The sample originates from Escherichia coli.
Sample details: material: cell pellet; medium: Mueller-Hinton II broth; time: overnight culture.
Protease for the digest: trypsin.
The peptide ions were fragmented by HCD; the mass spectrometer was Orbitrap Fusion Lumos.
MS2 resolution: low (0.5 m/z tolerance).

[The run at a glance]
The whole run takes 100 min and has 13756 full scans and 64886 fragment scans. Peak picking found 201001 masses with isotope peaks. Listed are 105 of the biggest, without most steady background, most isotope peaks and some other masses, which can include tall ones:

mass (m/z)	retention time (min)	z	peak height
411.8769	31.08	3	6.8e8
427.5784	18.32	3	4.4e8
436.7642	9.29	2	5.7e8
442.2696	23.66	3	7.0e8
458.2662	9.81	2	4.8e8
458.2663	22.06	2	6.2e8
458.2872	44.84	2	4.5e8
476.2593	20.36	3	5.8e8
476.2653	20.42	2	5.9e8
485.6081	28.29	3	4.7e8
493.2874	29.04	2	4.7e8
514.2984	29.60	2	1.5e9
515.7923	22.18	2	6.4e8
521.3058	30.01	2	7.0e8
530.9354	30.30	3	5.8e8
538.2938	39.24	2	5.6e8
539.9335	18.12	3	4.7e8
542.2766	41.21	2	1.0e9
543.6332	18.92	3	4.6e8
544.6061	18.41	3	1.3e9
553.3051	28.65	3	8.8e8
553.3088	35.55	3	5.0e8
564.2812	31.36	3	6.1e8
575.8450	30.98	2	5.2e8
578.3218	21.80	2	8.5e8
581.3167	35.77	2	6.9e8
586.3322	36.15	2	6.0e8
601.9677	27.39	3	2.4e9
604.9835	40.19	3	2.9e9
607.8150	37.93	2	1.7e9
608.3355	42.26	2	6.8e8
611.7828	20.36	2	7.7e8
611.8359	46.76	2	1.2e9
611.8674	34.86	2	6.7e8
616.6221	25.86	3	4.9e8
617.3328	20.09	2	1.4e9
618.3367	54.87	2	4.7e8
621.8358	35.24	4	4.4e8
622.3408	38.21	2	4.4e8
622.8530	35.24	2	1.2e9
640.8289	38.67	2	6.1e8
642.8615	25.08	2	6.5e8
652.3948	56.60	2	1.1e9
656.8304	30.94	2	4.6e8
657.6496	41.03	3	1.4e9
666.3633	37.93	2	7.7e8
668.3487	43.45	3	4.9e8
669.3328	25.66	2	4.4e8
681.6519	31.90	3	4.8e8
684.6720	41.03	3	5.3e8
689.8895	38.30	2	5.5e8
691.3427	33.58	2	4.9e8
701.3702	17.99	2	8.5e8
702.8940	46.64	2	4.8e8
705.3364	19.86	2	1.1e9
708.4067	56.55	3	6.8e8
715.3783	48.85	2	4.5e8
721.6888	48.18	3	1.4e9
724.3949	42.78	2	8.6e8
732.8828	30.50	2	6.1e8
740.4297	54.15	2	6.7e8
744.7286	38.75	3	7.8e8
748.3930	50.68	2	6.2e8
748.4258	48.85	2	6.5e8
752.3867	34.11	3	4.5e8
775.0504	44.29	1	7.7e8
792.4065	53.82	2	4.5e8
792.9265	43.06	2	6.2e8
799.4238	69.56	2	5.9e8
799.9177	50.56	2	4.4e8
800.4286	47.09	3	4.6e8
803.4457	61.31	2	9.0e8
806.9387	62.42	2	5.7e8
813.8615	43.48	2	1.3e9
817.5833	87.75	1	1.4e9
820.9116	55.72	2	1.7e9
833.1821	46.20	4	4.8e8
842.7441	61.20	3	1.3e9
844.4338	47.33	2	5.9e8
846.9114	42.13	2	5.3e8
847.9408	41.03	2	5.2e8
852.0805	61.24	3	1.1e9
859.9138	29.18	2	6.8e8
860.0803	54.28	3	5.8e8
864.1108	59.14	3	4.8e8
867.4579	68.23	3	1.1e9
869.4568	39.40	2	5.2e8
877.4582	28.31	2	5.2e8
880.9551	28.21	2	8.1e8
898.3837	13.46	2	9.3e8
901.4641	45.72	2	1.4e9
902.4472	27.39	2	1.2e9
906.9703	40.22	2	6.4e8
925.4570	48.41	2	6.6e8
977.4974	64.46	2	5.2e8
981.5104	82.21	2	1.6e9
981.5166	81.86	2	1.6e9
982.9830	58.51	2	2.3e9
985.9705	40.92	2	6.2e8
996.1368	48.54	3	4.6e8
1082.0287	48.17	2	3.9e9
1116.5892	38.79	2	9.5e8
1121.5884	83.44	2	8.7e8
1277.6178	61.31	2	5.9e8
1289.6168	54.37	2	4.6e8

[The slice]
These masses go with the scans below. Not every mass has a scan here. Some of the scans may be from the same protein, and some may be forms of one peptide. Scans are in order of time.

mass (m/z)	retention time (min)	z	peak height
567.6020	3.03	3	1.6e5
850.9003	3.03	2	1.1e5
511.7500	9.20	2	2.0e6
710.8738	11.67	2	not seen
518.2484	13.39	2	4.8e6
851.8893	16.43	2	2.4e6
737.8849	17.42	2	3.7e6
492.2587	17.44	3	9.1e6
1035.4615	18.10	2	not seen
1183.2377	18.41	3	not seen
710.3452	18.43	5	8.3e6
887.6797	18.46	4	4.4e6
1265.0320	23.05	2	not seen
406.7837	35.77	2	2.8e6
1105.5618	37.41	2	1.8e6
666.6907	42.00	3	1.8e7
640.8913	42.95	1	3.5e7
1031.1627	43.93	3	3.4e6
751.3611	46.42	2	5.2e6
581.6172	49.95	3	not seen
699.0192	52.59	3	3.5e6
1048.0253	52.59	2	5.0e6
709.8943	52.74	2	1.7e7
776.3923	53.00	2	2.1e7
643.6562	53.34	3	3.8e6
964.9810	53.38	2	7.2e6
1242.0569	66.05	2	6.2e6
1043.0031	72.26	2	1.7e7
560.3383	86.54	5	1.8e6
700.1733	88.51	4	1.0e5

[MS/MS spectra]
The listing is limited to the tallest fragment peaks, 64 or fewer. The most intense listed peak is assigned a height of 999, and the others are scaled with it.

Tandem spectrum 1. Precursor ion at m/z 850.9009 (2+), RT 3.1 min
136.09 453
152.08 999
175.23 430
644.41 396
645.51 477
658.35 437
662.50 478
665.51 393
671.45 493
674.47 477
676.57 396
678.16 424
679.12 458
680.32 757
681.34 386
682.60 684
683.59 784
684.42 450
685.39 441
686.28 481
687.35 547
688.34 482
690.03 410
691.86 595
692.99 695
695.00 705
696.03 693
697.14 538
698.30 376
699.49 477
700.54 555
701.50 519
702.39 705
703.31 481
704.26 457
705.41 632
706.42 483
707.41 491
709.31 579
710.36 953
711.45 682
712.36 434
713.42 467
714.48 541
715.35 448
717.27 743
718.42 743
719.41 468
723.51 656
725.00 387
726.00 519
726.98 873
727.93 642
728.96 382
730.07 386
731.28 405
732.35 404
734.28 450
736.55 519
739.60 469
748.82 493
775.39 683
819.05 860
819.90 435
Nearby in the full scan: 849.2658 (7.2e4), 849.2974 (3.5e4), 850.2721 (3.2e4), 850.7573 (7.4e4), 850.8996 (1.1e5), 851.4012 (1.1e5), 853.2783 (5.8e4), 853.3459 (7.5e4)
Assigned peaks: y1 at 175.23 | y6 at 718.42 | y7 at 775.39 | immonium Y at 136.09
Best hit: TM(+15.99)YEQEKGEKGQTR
Probability correct: 90%
From: DNA helicase II (uvrD, P03018)

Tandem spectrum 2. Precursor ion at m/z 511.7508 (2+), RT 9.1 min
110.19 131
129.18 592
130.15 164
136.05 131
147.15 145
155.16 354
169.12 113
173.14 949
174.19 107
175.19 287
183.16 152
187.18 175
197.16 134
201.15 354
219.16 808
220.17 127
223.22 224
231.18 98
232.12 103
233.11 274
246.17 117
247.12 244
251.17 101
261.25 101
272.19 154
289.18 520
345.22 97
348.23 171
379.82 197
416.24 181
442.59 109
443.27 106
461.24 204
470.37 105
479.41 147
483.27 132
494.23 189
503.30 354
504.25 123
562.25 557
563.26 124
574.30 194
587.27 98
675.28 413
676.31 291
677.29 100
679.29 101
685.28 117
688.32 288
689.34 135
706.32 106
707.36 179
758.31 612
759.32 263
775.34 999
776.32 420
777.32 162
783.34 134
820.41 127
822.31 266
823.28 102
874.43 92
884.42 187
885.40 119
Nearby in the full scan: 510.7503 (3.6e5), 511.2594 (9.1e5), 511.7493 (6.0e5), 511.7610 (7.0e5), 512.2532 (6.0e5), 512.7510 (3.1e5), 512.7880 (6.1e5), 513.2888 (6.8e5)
Assigned peaks: y1 at 175.19 | y2 at 289.18 | y4²⁺ at 231.18 | y5 at 562.25 | y6 at 675.28 | y7 at 822.31 | b2 at 201.15 | b3 at 348.23 | b2-H2O at 183.16 | b4-H2O at 443.27 | a2 at 173.14 | y4 or b4 at 461.24 | y5 iso1 at 563.26 | y7 iso1 at 823.28
Best hit: TVM(+15.99)ITGDNR
Probability correct: 99%
From: Potassium-transporting ATPase ATP-binding subunit (kdpB, Q8X9F9)

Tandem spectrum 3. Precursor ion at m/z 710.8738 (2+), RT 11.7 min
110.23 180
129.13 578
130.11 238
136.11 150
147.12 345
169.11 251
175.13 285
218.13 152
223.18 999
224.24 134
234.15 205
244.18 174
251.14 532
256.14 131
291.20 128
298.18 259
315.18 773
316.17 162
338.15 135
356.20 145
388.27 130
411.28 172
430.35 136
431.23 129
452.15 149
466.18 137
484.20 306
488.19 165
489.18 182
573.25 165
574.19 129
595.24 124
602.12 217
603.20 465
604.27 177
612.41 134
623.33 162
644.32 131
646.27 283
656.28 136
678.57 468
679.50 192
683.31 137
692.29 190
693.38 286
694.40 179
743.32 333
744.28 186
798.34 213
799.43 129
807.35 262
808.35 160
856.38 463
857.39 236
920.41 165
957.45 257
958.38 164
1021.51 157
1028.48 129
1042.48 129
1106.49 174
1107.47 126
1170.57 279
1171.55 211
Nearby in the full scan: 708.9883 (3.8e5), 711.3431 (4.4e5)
Assigned peaks: y1 at 147.12 | y2 at 218.13 | y3 at 315.18 | y4 at 430.35 | y8 at 798.34 | y10 at 1042.48 | y11 at 1170.57 | b2 at 251.14 | b5 at 623.33 | b10 at 1106.49 | y1-H2O at 129.13 | y3-NH3 at 298.18 | y7-H2O at 683.31 | a2 at 223.18 | a4 at 466.18 | a5 at 595.24 | y8 iso1 at 799.43 | b10 iso1 at 1107.47 | y11 iso1 at 1171.55
Best hit: HIKDEPASLDPAK
Probability correct: 99%
From: Periplasmic murein peptide-binding protein MppA (mppA, P77348)

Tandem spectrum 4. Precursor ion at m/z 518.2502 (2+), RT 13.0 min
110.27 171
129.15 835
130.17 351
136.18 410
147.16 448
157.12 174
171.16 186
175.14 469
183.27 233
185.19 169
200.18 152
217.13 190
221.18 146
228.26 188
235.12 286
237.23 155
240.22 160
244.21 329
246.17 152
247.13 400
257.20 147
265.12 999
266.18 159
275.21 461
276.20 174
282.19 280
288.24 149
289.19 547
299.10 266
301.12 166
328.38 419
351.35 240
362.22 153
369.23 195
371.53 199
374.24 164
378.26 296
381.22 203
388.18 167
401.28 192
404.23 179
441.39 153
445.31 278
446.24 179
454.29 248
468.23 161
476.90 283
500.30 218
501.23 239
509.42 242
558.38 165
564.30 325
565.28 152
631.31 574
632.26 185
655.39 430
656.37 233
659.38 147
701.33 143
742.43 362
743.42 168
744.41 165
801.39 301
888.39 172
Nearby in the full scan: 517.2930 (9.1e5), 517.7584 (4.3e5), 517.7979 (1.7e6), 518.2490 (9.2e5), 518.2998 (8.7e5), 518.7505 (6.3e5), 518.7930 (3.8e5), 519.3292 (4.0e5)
Assigned peaks: y1 at 175.14 | y2 at 289.19 | y3 at 404.23 | y5 at 631.31 | y6 at 744.41 | y7 at 801.39 | y7²⁺ at 401.28 | y8 at 888.39 | b2 at 235.12 | y1-H2O at 157.12 | y4-NH3 at 500.30 | b2-H2O at 217.13 | b5-H2O at 501.23 | precursor-H2O²⁺ at 509.42
Best hit: M(+15.99)SGINIDNR
Probability correct: 99%
From: Potassium-transporting ATPase ATP-binding subunit (kdpB, Q8X9F9)

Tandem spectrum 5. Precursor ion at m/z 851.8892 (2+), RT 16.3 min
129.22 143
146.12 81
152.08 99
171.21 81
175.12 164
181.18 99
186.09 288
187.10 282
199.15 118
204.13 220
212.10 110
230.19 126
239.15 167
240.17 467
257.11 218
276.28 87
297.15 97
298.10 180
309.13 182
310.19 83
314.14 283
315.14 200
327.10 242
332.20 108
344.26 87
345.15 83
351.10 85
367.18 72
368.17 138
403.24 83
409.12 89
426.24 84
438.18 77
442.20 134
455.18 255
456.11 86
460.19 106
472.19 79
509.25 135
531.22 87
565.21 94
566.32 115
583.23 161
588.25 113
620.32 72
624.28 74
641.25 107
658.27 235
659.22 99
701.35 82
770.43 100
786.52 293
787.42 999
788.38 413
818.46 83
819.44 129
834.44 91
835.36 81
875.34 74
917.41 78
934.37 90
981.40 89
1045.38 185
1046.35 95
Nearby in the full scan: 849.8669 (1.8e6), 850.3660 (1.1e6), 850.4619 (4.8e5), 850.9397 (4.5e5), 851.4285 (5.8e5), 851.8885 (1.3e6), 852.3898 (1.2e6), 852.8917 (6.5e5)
Assigned peaks: y2 at 204.13 | y3 at 332.20 | y4 at 460.19 | y6 at 658.27 | y7 at 786.52 | b2 at 171.21 | b5 at 426.24 | b7 at 701.35 | b9 at 917.41 | b10 at 1045.38 | y2-H2O at 186.09 | y3-H2O at 314.14 | y4-H2O at 442.20 | y6-NH3 at 641.25 | b8-H2O at 770.43 | a3 at 240.17 | y6 iso1 at 659.22 | b10 iso1 at 1046.35
Best hit: LGPSAM(+15.99)QSEQPTQQQG
Probability correct: 99%
From: Cytochrome bd-II ubiquinol oxidase subunit 1 (appC, P26459)

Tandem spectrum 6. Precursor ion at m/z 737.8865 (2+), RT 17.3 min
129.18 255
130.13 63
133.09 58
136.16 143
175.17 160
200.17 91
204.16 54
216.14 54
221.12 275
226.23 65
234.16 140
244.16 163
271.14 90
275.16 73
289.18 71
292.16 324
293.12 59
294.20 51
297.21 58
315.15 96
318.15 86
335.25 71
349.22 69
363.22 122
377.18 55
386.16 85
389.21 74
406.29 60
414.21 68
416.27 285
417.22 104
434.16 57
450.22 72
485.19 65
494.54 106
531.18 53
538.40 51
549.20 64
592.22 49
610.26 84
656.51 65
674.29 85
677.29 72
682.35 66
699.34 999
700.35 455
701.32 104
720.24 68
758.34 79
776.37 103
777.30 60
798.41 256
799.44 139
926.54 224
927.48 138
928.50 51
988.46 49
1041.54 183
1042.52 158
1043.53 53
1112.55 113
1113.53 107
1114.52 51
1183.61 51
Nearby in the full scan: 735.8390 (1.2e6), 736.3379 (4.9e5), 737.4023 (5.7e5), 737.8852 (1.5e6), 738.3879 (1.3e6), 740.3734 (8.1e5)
Assigned peaks: y1 at 175.17 | y3 at 416.27 | y6 at 699.34 | y7 at 798.41 | y8 at 926.54 | y9 at 1041.54 | y10 at 1112.55 | y11 at 1183.61 | y13²⁺ at 656.51 | b2 at 221.12 | b3 at 292.16 | b4 at 363.22 | b5 at 434.16 | b6 at 549.20 | b7 at 677.29 | b8 at 776.37 | y2-NH3 at 271.14 | y6-NH3 at 682.35 | b8-H2O at 758.34 | a4 at 335.25 | a5 at 406.29 | y3 iso1 at 417.22 | y6 iso1 at 700.35 | b8 iso1 at 777.30 | y7 iso1 at 799.44
Best hit: YGAAADKVPADQLR
Probability correct: 99%
From: Potassium-transporting ATPase ATP-binding subunit (kdpB, Q8X9F9)

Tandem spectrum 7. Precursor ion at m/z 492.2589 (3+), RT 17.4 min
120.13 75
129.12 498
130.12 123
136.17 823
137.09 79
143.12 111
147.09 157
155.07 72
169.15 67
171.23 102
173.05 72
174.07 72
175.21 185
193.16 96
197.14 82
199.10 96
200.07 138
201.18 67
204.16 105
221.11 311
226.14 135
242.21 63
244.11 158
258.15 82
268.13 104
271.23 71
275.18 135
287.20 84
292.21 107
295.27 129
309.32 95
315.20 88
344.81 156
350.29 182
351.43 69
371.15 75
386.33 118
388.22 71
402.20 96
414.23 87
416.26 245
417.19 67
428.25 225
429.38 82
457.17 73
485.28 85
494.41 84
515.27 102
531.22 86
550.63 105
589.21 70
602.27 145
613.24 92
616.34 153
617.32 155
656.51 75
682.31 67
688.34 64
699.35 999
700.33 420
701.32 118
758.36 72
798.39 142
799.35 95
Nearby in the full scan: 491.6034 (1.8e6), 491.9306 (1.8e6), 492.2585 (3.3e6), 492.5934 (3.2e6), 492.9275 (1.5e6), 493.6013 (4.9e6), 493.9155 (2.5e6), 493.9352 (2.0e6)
Same neutral mass as scan 6, in a different charge state and at about the same time. Recurring here: scan 6's b2, b3, y1, y3, y6, y7 and y13²⁺.
Assigned peaks: y1 at 175.21 | y3 at 416.26 | y5 at 602.27 | y6 at 699.35 | y6²⁺ at 350.29 | y7 at 798.39 | y13²⁺ at 656.51 | b2 at 221.11 | b3 at 292.21 | y2-NH3 at 271.23 | y6-NH3 at 682.31 | b8-H2O at 758.36 | b9-H2O²⁺ at 428.25 | a2 at 193.16 | y4 or b6-H2O at 531.22 | immonium Y at 136.17 | y3 iso1 at 417.19 | y6 iso1 at 700.33 | y7 iso1 at 799.35
Best hit: YGAAADKVPADQLR
Probability correct: 99%
From: Potassium-transporting ATPase ATP-binding subunit (kdpB, Q8X9F9)

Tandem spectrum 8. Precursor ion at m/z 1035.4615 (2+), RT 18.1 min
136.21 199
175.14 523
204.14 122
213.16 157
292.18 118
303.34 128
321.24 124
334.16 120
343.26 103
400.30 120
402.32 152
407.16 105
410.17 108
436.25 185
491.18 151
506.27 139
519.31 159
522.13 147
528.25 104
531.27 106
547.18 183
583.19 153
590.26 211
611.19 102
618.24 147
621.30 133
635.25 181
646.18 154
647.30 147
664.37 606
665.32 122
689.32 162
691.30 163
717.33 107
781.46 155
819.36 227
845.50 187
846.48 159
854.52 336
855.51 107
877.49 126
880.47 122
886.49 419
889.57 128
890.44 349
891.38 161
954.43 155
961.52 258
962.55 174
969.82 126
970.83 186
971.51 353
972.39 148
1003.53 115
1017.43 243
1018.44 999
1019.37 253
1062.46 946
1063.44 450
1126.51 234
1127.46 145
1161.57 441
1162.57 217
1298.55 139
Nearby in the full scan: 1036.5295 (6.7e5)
Assigned peaks: y1 at 175.14 | y8 at 954.43 | y10 at 1126.51 | b7 at 845.50 | b6-NH3 at 691.30 | b12-NH3 at 1298.55 | y10 iso1 at 1127.46
Best hit: YAPDM(+15.99)NHVTAAQYQAAM(+15.99)R
Probability correct: 60%
Other possibilities: something unlisted (prob. 40%)
From: Cytochrome bd-II ubiquinol oxidase subunit 1 (appC, P26459), if the peptide is right

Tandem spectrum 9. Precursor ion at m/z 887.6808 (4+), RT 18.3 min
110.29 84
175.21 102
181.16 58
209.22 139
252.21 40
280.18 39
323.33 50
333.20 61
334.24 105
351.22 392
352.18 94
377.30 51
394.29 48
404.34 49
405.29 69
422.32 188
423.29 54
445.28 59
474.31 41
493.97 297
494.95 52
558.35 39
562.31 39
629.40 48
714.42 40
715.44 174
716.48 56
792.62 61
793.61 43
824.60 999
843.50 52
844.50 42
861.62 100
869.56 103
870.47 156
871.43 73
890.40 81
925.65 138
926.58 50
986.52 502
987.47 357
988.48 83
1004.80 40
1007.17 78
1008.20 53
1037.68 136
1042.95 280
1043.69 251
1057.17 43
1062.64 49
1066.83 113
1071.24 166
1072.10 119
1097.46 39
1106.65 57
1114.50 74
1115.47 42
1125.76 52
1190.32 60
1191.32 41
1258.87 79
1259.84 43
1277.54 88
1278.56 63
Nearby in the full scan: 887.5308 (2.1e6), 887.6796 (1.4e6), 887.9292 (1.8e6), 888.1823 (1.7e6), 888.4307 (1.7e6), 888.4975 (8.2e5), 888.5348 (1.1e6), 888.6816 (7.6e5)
Assigned peaks: y1 at 175.21 | y5 at 558.35 | y6 at 629.40 | y7 at 792.62 | y8²⁺ at 445.28 | y9 at 986.52 | y9²⁺ at 493.97 | y10 at 1114.50 | y11 at 1277.54 | y20²⁺ at 1125.76 | y21²⁺ at 1190.32 | y22²⁺ at 1258.87 | y28³⁺ at 1042.95 | y29³⁺ at 1066.83 | b3 at 351.22 | b4 at 422.32 | b20³⁺ at 715.44 | b3-H2O at 333.20 | b3-NH3 at 334.24 | b4-H2O at 404.34 | b4-NH3 at 405.29 | a3 at 323.33 | a4 at 394.29 | a6 at 562.31 | immonium H at 110.29 | b3 iso1 at 352.18 | b4 iso1 at 423.29 | y9 iso1 at 987.47 | y10 iso1 at 1115.47 | y11 iso1 at 1278.56
Best hit: VNHAPANAQEHEAARPSPQHQYQPPYASAQPR
Probability correct: 90%
From: Cell division protein ZipA (zipA, Q8X492)

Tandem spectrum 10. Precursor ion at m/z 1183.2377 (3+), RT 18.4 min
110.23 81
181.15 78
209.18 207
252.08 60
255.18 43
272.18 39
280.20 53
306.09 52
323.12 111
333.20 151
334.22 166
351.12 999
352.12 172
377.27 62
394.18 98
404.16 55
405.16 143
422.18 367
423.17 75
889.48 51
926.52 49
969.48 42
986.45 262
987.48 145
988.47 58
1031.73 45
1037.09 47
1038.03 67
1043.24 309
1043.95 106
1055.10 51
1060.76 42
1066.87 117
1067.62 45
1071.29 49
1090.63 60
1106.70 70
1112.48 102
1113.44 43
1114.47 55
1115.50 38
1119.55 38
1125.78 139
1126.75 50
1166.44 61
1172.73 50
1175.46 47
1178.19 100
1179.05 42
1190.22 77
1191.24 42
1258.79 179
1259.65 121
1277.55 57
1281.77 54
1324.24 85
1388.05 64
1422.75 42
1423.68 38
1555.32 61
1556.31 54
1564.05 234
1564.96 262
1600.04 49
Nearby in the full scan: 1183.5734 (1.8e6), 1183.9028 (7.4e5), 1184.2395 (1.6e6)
The same neutral mass as scan 9, in a different charge state and at about the same time. The peaks in common include that scan's y9, y10, y11, y20²⁺, y21²⁺, y22²⁺, y28³⁺ and y29³⁺.
Assigned peaks: y2 at 272.18 | y8 at 889.48 | y9 at 986.45 | y10 at 1114.47 | y11 at 1277.55 | y20²⁺ at 1125.78 | y21²⁺ at 1190.22 | y22²⁺ at 1258.79 | y28²⁺ at 1564.05 | y28³⁺ at 1043.24 | y29³⁺ at 1066.87 | y30³⁺ at 1112.48 | b3 at 351.12 | b4 at 422.18 | b23²⁺ at 1281.77 | y2-NH3 at 255.18 | y9-NH3 at 969.48 | b3-H2O at 333.20 | b3-NH3 at 334.22 | b4-H2O at 404.16 | b4-NH3 at 405.16 | a3 at 323.12 | a4 at 394.18 | immonium H at 110.23 | b3 iso1 at 352.12 | b4 iso1 at 423.17 | y9 iso1 at 987.48 | y10 iso1 at 1115.50
Best hit: VNHAPANAQEHEAARPSPQHQYQPPYASAQPR
Probability correct: 90%
From: Cell division protein ZipA (zipA, Q8X492)

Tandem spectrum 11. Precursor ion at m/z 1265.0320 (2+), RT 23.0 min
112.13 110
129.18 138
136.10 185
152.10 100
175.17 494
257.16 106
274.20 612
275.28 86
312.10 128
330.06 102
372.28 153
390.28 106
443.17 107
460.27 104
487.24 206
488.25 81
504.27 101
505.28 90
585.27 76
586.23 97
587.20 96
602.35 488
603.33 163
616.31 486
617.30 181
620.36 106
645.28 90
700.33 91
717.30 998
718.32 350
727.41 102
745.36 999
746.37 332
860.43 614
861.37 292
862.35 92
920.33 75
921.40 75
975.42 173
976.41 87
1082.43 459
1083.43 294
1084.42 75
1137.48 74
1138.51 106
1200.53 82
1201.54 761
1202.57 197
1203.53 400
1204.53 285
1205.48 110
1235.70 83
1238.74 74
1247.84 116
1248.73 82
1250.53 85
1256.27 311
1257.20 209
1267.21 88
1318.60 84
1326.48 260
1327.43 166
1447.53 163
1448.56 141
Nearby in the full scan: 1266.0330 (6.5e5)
Assigned peaks: y1 at 175.17 | y2 at 274.20 | y4 at 460.27 | y6 at 616.31 | y7 at 745.36 | y8 at 860.43 | y9 at 975.42 | y11 at 1203.53 | y12 at 1318.60 | y13 at 1447.53 | b3 at 372.28 | b4 at 487.24 | b6 at 717.30 | b9 at 1082.43 | b11 at 1326.48 | y2-NH3 at 257.16 | y4-NH3 at 443.17 | y7-H2O at 727.41 | b5-NH3 at 585.27 | b6-NH3 at 700.33 | b5 or y11²⁺ at 602.35 | precursor-H2O²⁺ at 1256.27 | immonium Y at 136.10 | b4 iso1 at 488.25 | y6 iso1 at 617.30 | b6 iso1 at 718.32 | y7 iso1 at 746.37 | y8 iso1 at 861.37 | y9 iso1 at 976.41 | b9 iso1 at 1083.43 | y11 iso1 at 1204.53 | b11 iso1 at 1327.43 | y13 iso1 at 1448.56
Best hit: SKRDDDSYDEDVEDDEGVGEVR
Probability correct: 99%
From: Cell division protein ZipA (zipA, Q8X492)

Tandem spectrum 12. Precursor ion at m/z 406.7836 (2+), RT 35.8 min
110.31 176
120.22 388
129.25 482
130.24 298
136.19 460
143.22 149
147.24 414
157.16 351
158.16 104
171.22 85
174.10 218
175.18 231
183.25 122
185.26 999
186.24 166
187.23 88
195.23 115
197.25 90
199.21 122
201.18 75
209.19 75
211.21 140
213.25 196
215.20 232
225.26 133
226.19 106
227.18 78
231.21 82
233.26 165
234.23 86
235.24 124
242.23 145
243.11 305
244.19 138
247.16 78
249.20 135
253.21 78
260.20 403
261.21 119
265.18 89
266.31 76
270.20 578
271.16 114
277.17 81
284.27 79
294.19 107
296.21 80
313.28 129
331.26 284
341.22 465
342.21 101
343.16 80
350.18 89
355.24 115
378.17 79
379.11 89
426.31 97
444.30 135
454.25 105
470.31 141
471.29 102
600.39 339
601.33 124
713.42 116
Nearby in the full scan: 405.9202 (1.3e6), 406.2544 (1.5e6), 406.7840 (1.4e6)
Assigned peaks: y1 at 147.24 | y2 at 260.20 | y3 at 331.26 | y4 at 444.30 | y6 at 600.39 | y7 at 713.42 | b2 at 213.25 | b3 at 270.20 | y3-H2O at 313.28 | b2-H2O at 195.23 | b3-NH3 at 253.21 | a2 at 185.26 | a3 or y2-H2O at 242.23 | y6 iso1 at 601.33
Best hit: VLGVIALK
Probability correct: 99%
From: Potassium-transporting ATPase ATP-binding subunit (kdpB, Q8X9F9)

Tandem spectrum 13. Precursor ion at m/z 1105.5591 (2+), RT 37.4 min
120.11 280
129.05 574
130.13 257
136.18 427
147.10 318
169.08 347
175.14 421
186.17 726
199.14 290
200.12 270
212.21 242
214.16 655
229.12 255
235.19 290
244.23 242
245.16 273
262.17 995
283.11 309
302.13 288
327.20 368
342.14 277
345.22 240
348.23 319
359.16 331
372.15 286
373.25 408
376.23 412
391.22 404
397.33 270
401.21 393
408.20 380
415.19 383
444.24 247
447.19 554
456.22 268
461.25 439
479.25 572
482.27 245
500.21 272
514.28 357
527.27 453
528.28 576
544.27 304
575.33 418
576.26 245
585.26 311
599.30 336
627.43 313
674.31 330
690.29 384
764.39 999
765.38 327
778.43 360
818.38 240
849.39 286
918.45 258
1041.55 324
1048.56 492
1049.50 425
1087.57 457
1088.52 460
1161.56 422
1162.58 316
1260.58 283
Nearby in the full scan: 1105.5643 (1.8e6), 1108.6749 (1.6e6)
Assigned peaks: y1 at 147.10 | y4 at 461.25 | y7 at 778.43 | y8 at 849.39 | y10 at 1048.56 | y11 at 1161.56 | y12 at 1260.58 | y17²⁺ at 918.45 | b2 at 262.17 | b3 at 376.23 | b5 at 544.27 | y2-NH3 at 229.12 | y4-NH3 at 444.24 | b2-H2O at 244.23 | b2-NH3 at 245.16 | b3-NH3 at 359.16 | b4-NH3 at 456.22 | b5-NH3 at 527.27 | b6-NH3 at 690.29 | a3 at 348.23 | immonium Y at 136.18
Best hit: FNNPAYDKVLAQASTENTVK
Probability correct: 99%
From: Periplasmic murein peptide-binding protein MppA (mppA, P77348)

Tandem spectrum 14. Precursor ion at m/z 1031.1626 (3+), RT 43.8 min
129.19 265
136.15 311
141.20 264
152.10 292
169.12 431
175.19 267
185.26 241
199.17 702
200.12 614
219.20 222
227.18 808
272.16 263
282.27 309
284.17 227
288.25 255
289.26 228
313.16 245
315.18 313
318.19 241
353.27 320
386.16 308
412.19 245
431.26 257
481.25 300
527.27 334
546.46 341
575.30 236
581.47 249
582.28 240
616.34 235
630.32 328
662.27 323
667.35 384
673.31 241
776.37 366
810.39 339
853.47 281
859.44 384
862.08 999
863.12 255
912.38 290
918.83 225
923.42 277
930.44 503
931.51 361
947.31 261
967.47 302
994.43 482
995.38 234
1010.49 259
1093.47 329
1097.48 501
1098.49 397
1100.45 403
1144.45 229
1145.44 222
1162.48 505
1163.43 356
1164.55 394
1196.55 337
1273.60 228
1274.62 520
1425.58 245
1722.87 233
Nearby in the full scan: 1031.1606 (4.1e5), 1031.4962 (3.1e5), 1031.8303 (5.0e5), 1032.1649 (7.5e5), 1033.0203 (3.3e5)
Assigned peaks: y6 at 575.30 | y6²⁺ at 288.25 | y7 at 662.27 | y8 at 776.37 | y9 at 923.42 | y10 at 994.43 | y11 at 1093.47 | y12 at 1164.55 | b3 at 284.17 | b4 at 431.26 | b12 at 1162.48 | y3-NH3 at 272.16 | b12-H2O at 1144.45 | b15-H2O at 1425.58 | a2 at 185.26 | y10 iso1 at 995.38 | b12 iso1 at 1163.43
Best hit: LVAM(+15.99)TGDGTNDAPALAQADVAVAM(+15.99)NSGTQAAK
Probability correct: 90%
From: Potassium-transporting ATPase ATP-binding subunit (kdpB, Q8X9F9)

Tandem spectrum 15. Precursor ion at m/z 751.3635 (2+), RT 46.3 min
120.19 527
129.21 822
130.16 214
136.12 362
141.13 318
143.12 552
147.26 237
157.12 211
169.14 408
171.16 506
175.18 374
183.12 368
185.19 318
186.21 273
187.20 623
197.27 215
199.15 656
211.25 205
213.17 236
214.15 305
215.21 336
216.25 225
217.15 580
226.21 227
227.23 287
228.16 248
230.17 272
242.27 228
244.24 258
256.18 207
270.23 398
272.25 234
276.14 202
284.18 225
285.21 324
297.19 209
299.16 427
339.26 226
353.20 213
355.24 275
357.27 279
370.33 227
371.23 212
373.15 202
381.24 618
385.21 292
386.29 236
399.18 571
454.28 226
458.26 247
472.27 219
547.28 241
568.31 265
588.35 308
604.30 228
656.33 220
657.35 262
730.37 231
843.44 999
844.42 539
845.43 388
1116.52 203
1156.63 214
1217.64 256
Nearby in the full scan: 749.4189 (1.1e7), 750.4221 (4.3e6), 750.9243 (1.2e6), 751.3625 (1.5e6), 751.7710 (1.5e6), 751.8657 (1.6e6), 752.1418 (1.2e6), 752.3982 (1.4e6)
Assigned peaks: y1 at 147.26 | y2 at 276.14 | y5 at 547.28 | y8 at 843.44 | b2 at 183.12 | b3 at 270.23 | b4 at 399.18 | y1-H2O at 129.21 | y3-H2O at 373.15 | y4-H2O at 472.27 | y6-H2O at 657.35 | b4-H2O at 381.24 | a3 at 242.27 | immonium F at 120.19 | y8 iso1 at 844.42
Best hit: (-17.03)-QASEFIPAQGVDEK
Probability correct: 99%
From: Potassium-transporting ATPase ATP-binding subunit (kdpB, Q8X9F9)

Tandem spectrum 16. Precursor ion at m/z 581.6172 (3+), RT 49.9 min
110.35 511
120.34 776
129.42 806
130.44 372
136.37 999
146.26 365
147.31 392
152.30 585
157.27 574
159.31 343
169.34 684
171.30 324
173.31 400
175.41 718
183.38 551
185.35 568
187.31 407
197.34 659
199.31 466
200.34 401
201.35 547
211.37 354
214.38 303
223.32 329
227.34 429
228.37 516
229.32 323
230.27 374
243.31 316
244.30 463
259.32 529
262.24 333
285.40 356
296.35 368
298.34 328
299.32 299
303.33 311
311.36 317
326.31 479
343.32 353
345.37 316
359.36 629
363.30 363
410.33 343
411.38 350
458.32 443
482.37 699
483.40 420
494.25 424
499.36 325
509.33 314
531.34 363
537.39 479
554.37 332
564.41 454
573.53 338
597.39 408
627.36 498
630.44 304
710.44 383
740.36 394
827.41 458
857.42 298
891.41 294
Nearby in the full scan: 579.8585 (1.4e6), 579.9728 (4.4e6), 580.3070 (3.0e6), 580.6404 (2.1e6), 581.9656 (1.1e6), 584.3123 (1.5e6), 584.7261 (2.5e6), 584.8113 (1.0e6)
Assigned peaks: y1 at 175.41 | y3 at 345.37 | y4 at 482.37 | y5 at 597.39 | y6 at 710.44 | y7 at 857.42 | y8²⁺ at 494.25 | b3 at 343.32 | b2 or y2-H2O at 228.37 | immonium H at 110.35 | immonium F at 120.34
Best hit: INDLDADEFLDHVAR
Probability correct: 99%
From: Endo-type membrane-bound lytic murein transglycosylase A (emtA, Q8XDJ7)

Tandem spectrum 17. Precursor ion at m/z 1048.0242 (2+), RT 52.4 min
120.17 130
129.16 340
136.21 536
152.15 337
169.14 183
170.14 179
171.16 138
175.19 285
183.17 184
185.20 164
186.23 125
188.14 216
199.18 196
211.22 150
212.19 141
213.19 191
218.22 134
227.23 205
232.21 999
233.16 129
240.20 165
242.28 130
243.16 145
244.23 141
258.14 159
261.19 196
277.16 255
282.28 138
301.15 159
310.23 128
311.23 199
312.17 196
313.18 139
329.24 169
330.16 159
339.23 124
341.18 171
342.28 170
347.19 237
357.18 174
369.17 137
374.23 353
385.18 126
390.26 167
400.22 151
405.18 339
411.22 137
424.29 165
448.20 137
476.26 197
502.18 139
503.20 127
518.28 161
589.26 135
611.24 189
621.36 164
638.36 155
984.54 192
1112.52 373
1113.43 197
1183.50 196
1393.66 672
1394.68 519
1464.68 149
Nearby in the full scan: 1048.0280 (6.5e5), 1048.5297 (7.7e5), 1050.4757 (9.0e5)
Assigned peaks: y1 at 175.19 | y2 at 232.21 | y3 at 347.19 | y4 at 448.20 | y5 at 611.24 | y9 at 1112.52 | y10 at 1183.50 | y12 at 1393.66 | y13 at 1464.68 | b2 at 227.23 | b3 at 374.23 | y3-H2O at 329.24 | a2 at 199.18 | immonium Y at 136.21 | y9 iso1 at 1113.43 | y12 iso1 at 1394.68
Best hit: ILM(+15.99)EQAPIAPIYQYTN(+0.98)GR
Probability correct: 98%
From: Periplasmic murein peptide-binding protein MppA (mppA, P77348)

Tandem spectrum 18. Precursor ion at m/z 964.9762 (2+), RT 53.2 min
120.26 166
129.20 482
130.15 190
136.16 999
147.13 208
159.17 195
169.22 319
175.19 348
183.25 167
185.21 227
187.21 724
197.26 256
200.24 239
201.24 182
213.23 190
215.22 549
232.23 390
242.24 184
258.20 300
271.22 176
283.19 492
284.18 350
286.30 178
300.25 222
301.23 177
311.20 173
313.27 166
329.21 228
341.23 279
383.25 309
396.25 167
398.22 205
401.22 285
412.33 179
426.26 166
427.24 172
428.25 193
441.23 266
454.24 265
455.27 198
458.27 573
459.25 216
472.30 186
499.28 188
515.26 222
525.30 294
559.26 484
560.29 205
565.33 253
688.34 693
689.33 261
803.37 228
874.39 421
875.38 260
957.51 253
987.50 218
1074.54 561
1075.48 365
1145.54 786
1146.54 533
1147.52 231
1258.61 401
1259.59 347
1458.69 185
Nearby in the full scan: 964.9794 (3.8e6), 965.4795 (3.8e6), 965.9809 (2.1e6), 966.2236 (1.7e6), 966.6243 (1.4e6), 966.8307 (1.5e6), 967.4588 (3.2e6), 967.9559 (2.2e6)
Assigned peaks: y1 at 175.19 | y2 at 232.23 | y4 at 458.27 | y5 at 559.26 | y6 at 688.34 | y7 at 803.37 | y8 at 874.39 | y9 at 987.50 | y10 at 1074.54 | y11 at 1145.54 | y12 at 1258.61 | b2 at 215.22 | b3 at 286.30 | b4 at 401.22 | b5 at 472.30 | y4-NH3 at 441.23 | b2-H2O at 197.26 | b4-H2O at 383.25 | b5-H2O at 454.24 | b6-H2O at 525.30 | a2 at 187.21 | a3 at 258.20 | a6 at 515.26 | y4 iso1 at 459.25 | y5 iso1 at 560.29 | y6 iso1 at 689.33 | y8 iso1 at 875.38 | y10 iso1 at 1075.48 | y11 iso1 at 1146.54 | y12 iso1 at 1259.59
Best hit: TLADAAQLASLADETPEGR
Probability correct: 90%
From: Potassium-transporting ATPase ATP-binding subunit (kdpB, Q8X9F9)

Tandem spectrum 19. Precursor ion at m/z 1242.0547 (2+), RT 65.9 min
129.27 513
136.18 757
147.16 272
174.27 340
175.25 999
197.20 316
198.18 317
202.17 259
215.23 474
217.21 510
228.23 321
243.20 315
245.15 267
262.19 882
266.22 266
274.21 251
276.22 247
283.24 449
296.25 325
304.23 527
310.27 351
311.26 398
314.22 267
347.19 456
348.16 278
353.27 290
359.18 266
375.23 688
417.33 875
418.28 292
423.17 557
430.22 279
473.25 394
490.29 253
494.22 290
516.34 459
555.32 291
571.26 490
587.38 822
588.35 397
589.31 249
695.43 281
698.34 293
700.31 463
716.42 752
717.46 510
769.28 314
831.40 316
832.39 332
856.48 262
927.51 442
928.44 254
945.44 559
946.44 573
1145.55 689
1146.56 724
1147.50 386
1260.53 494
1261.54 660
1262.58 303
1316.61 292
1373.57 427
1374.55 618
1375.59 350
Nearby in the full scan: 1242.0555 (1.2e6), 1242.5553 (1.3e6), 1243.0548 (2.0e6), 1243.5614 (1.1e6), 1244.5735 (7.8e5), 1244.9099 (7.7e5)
Assigned peaks: no ion series assigned
Best hit: unassigned

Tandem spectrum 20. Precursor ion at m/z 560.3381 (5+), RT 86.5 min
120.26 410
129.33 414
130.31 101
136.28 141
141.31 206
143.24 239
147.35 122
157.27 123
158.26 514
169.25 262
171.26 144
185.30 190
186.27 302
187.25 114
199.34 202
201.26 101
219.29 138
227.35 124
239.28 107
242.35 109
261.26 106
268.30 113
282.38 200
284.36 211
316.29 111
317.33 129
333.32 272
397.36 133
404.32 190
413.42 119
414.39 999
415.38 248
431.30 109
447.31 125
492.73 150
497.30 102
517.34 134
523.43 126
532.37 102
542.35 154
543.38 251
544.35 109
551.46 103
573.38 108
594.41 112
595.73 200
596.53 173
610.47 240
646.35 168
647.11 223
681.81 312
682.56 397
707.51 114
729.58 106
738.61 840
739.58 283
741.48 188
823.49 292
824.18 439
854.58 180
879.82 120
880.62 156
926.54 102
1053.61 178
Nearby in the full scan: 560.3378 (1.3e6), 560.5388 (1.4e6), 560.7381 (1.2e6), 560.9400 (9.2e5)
Assigned peaks: y1 at 147.35 | y3 at 317.33 | y4 at 414.39 | y6 at 610.47 | y7 at 738.61 | y10 at 1053.61 | y13²⁺ at 681.81 | b2 at 186.27 | b3 at 333.32 | b4 at 404.32 | b5 at 517.34 | y4-NH3 at 397.36 | a2 at 158.26 | immonium F at 120.26 | y4 iso1 at 415.38 | y7 iso1 at 739.58
Best hit: NAFALKIPALLGILATHSLDKPVPGLK
Probability correct: 99%
From: Cytochrome bd-II ubiquinol oxidase subunit 1 (appC, P26459)

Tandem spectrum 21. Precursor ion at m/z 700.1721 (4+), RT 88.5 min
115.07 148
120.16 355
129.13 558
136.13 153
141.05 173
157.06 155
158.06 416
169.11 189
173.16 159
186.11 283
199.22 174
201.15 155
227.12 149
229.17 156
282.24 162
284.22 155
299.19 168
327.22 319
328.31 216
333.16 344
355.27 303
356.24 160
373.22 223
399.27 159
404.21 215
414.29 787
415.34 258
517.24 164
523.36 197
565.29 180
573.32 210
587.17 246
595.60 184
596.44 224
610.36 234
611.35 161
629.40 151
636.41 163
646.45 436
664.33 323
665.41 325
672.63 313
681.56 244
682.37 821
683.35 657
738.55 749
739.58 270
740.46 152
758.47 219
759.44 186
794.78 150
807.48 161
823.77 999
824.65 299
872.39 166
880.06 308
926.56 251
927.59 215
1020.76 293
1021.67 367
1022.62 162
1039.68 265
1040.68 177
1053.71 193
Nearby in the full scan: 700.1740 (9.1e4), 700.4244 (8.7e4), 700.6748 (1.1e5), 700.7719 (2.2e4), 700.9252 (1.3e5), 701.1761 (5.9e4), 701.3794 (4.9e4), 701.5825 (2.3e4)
Same neutral mass as scan 20, at another charge, but 2 min later. The peaks in common include scan 20's b2, b3, b4, b5, y4, y6, y7 and y10.
Assigned peaks: y4 at 414.29 | y6 at 610.36 | y7 at 738.55 | y10 at 1053.71 | y12²⁺ at 646.45 | y13²⁺ at 682.37 | y16²⁺ at 823.77 | y17²⁺ at 880.06 | y20²⁺ at 1020.76 | b2 at 186.11 | b3 at 333.16 | b4 at 404.21 | b5 at 517.24 | b7 at 758.47 | b9 at 926.56 | b10 at 1039.68 | y1-H2O at 129.13 | y3-H2O at 299.19 | b2-NH3 at 169.11 | a2 at 158.06 | b10-H2O or b20-H2O²⁺ at 1021.67 | immonium F at 120.16 | y4 iso1 at 415.34 | y7 iso1 at 739.58 | b10 iso1 at 1040.68
Best hit: NAFALKIPALLGILATHSLDKPVPGLK
Probability correct: 99%
From: Cytochrome bd-II ubiquinol oxidase subunit 1 (appC, P26459)

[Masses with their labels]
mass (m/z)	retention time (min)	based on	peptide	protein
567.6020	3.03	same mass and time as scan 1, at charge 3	TM(+15.99)YEQEKGEKGQTR	uvrD
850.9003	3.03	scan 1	TM(+15.99)YEQEKGEKGQTR	uvrD
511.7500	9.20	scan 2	TVM(+15.99)ITGDNR	kdpB
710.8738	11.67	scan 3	HIKDEPASLDPAK	mppA
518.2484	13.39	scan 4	M(+15.99)SGINIDNR	kdpB
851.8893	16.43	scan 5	LGPSAM(+15.99)QSEQPTQQQG	appC
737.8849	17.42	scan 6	YGAAADKVPADQLR	kdpB
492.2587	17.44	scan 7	YGAAADKVPADQLR	kdpB
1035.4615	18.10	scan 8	YAPDM(+15.99)NHVTAAQYQAAM(+15.99)R (uncertain)	appC, if the peptide is right
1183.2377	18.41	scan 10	VNHAPANAQEHEAARPSPQHQYQPPYASAQPR	zipA
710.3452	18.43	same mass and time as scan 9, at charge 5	VNHAPANAQEHEAARPSPQHQYQPPYASAQPR	zipA
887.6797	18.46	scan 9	VNHAPANAQEHEAARPSPQHQYQPPYASAQPR	zipA
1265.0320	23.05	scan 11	SKRDDDSYDEDVEDDEGVGEVR	zipA
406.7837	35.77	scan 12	VLGVIALK	kdpB
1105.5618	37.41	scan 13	FNNPAYDKVLAQASTENTVK	mppA
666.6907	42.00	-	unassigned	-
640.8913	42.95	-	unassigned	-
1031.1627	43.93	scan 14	LVAM(+15.99)TGDGTNDAPALAQADVAVAM(+15.99)NSGTQAAK	kdpB
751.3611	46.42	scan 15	(-17.03)-QASEFIPAQGVDEK	kdpB
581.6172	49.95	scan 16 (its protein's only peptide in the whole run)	INDLDADEFLDHVAR	emtA (rests on one peptide)
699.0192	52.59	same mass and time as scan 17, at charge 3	ILM(+15.99)EQAPIAPIYQYTN(+0.98)GR	mppA
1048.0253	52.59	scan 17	ILM(+15.99)EQAPIAPIYQYTN(+0.98)GR	mppA
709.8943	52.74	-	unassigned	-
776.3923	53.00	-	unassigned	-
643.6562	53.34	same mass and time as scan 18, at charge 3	TLADAAQLASLADETPEGR	kdpB
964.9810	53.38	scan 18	TLADAAQLASLADETPEGR	kdpB
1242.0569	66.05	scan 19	unassigned	-
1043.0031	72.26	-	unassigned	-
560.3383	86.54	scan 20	NAFALKIPALLGILATHSLDKPVPGLK	appC
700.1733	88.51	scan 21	NAFALKIPALLGILATHSLDKPVPGLK	appC

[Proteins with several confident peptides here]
- Scans 2, 4, 6, 7, 12, 14, 15 and 18: 7 peptides of Potassium-transporting ATPase ATP-binding subunit (kdpB, Q8X9F9). These scans cover residues 114-127, 318-350, 383-391, 439-446, 467-475 and 512-543 of its 682 residues.
- Scans 3, 13 and 17: 3 peptides of Periplasmic murein peptide-binding protein MppA (mppA, P77348). These scans cover residues 40-52, 461-480 and 492-509 of its 537 residues.
- Scans 5, 20 and 21: 2 peptides of Cytochrome bd-II ubiquinol oxidase subunit 1 (appC, P26459). These scans cover residues 282-308 and 499-514 of its 514 residues. Scan 8 may belong here too.
- Scans 9, 10 and 11: 2 peptides of Cell division protein ZipA (zipA, Q8X492). These scans cover residues 46-67 and 71-102 of its 328 residues.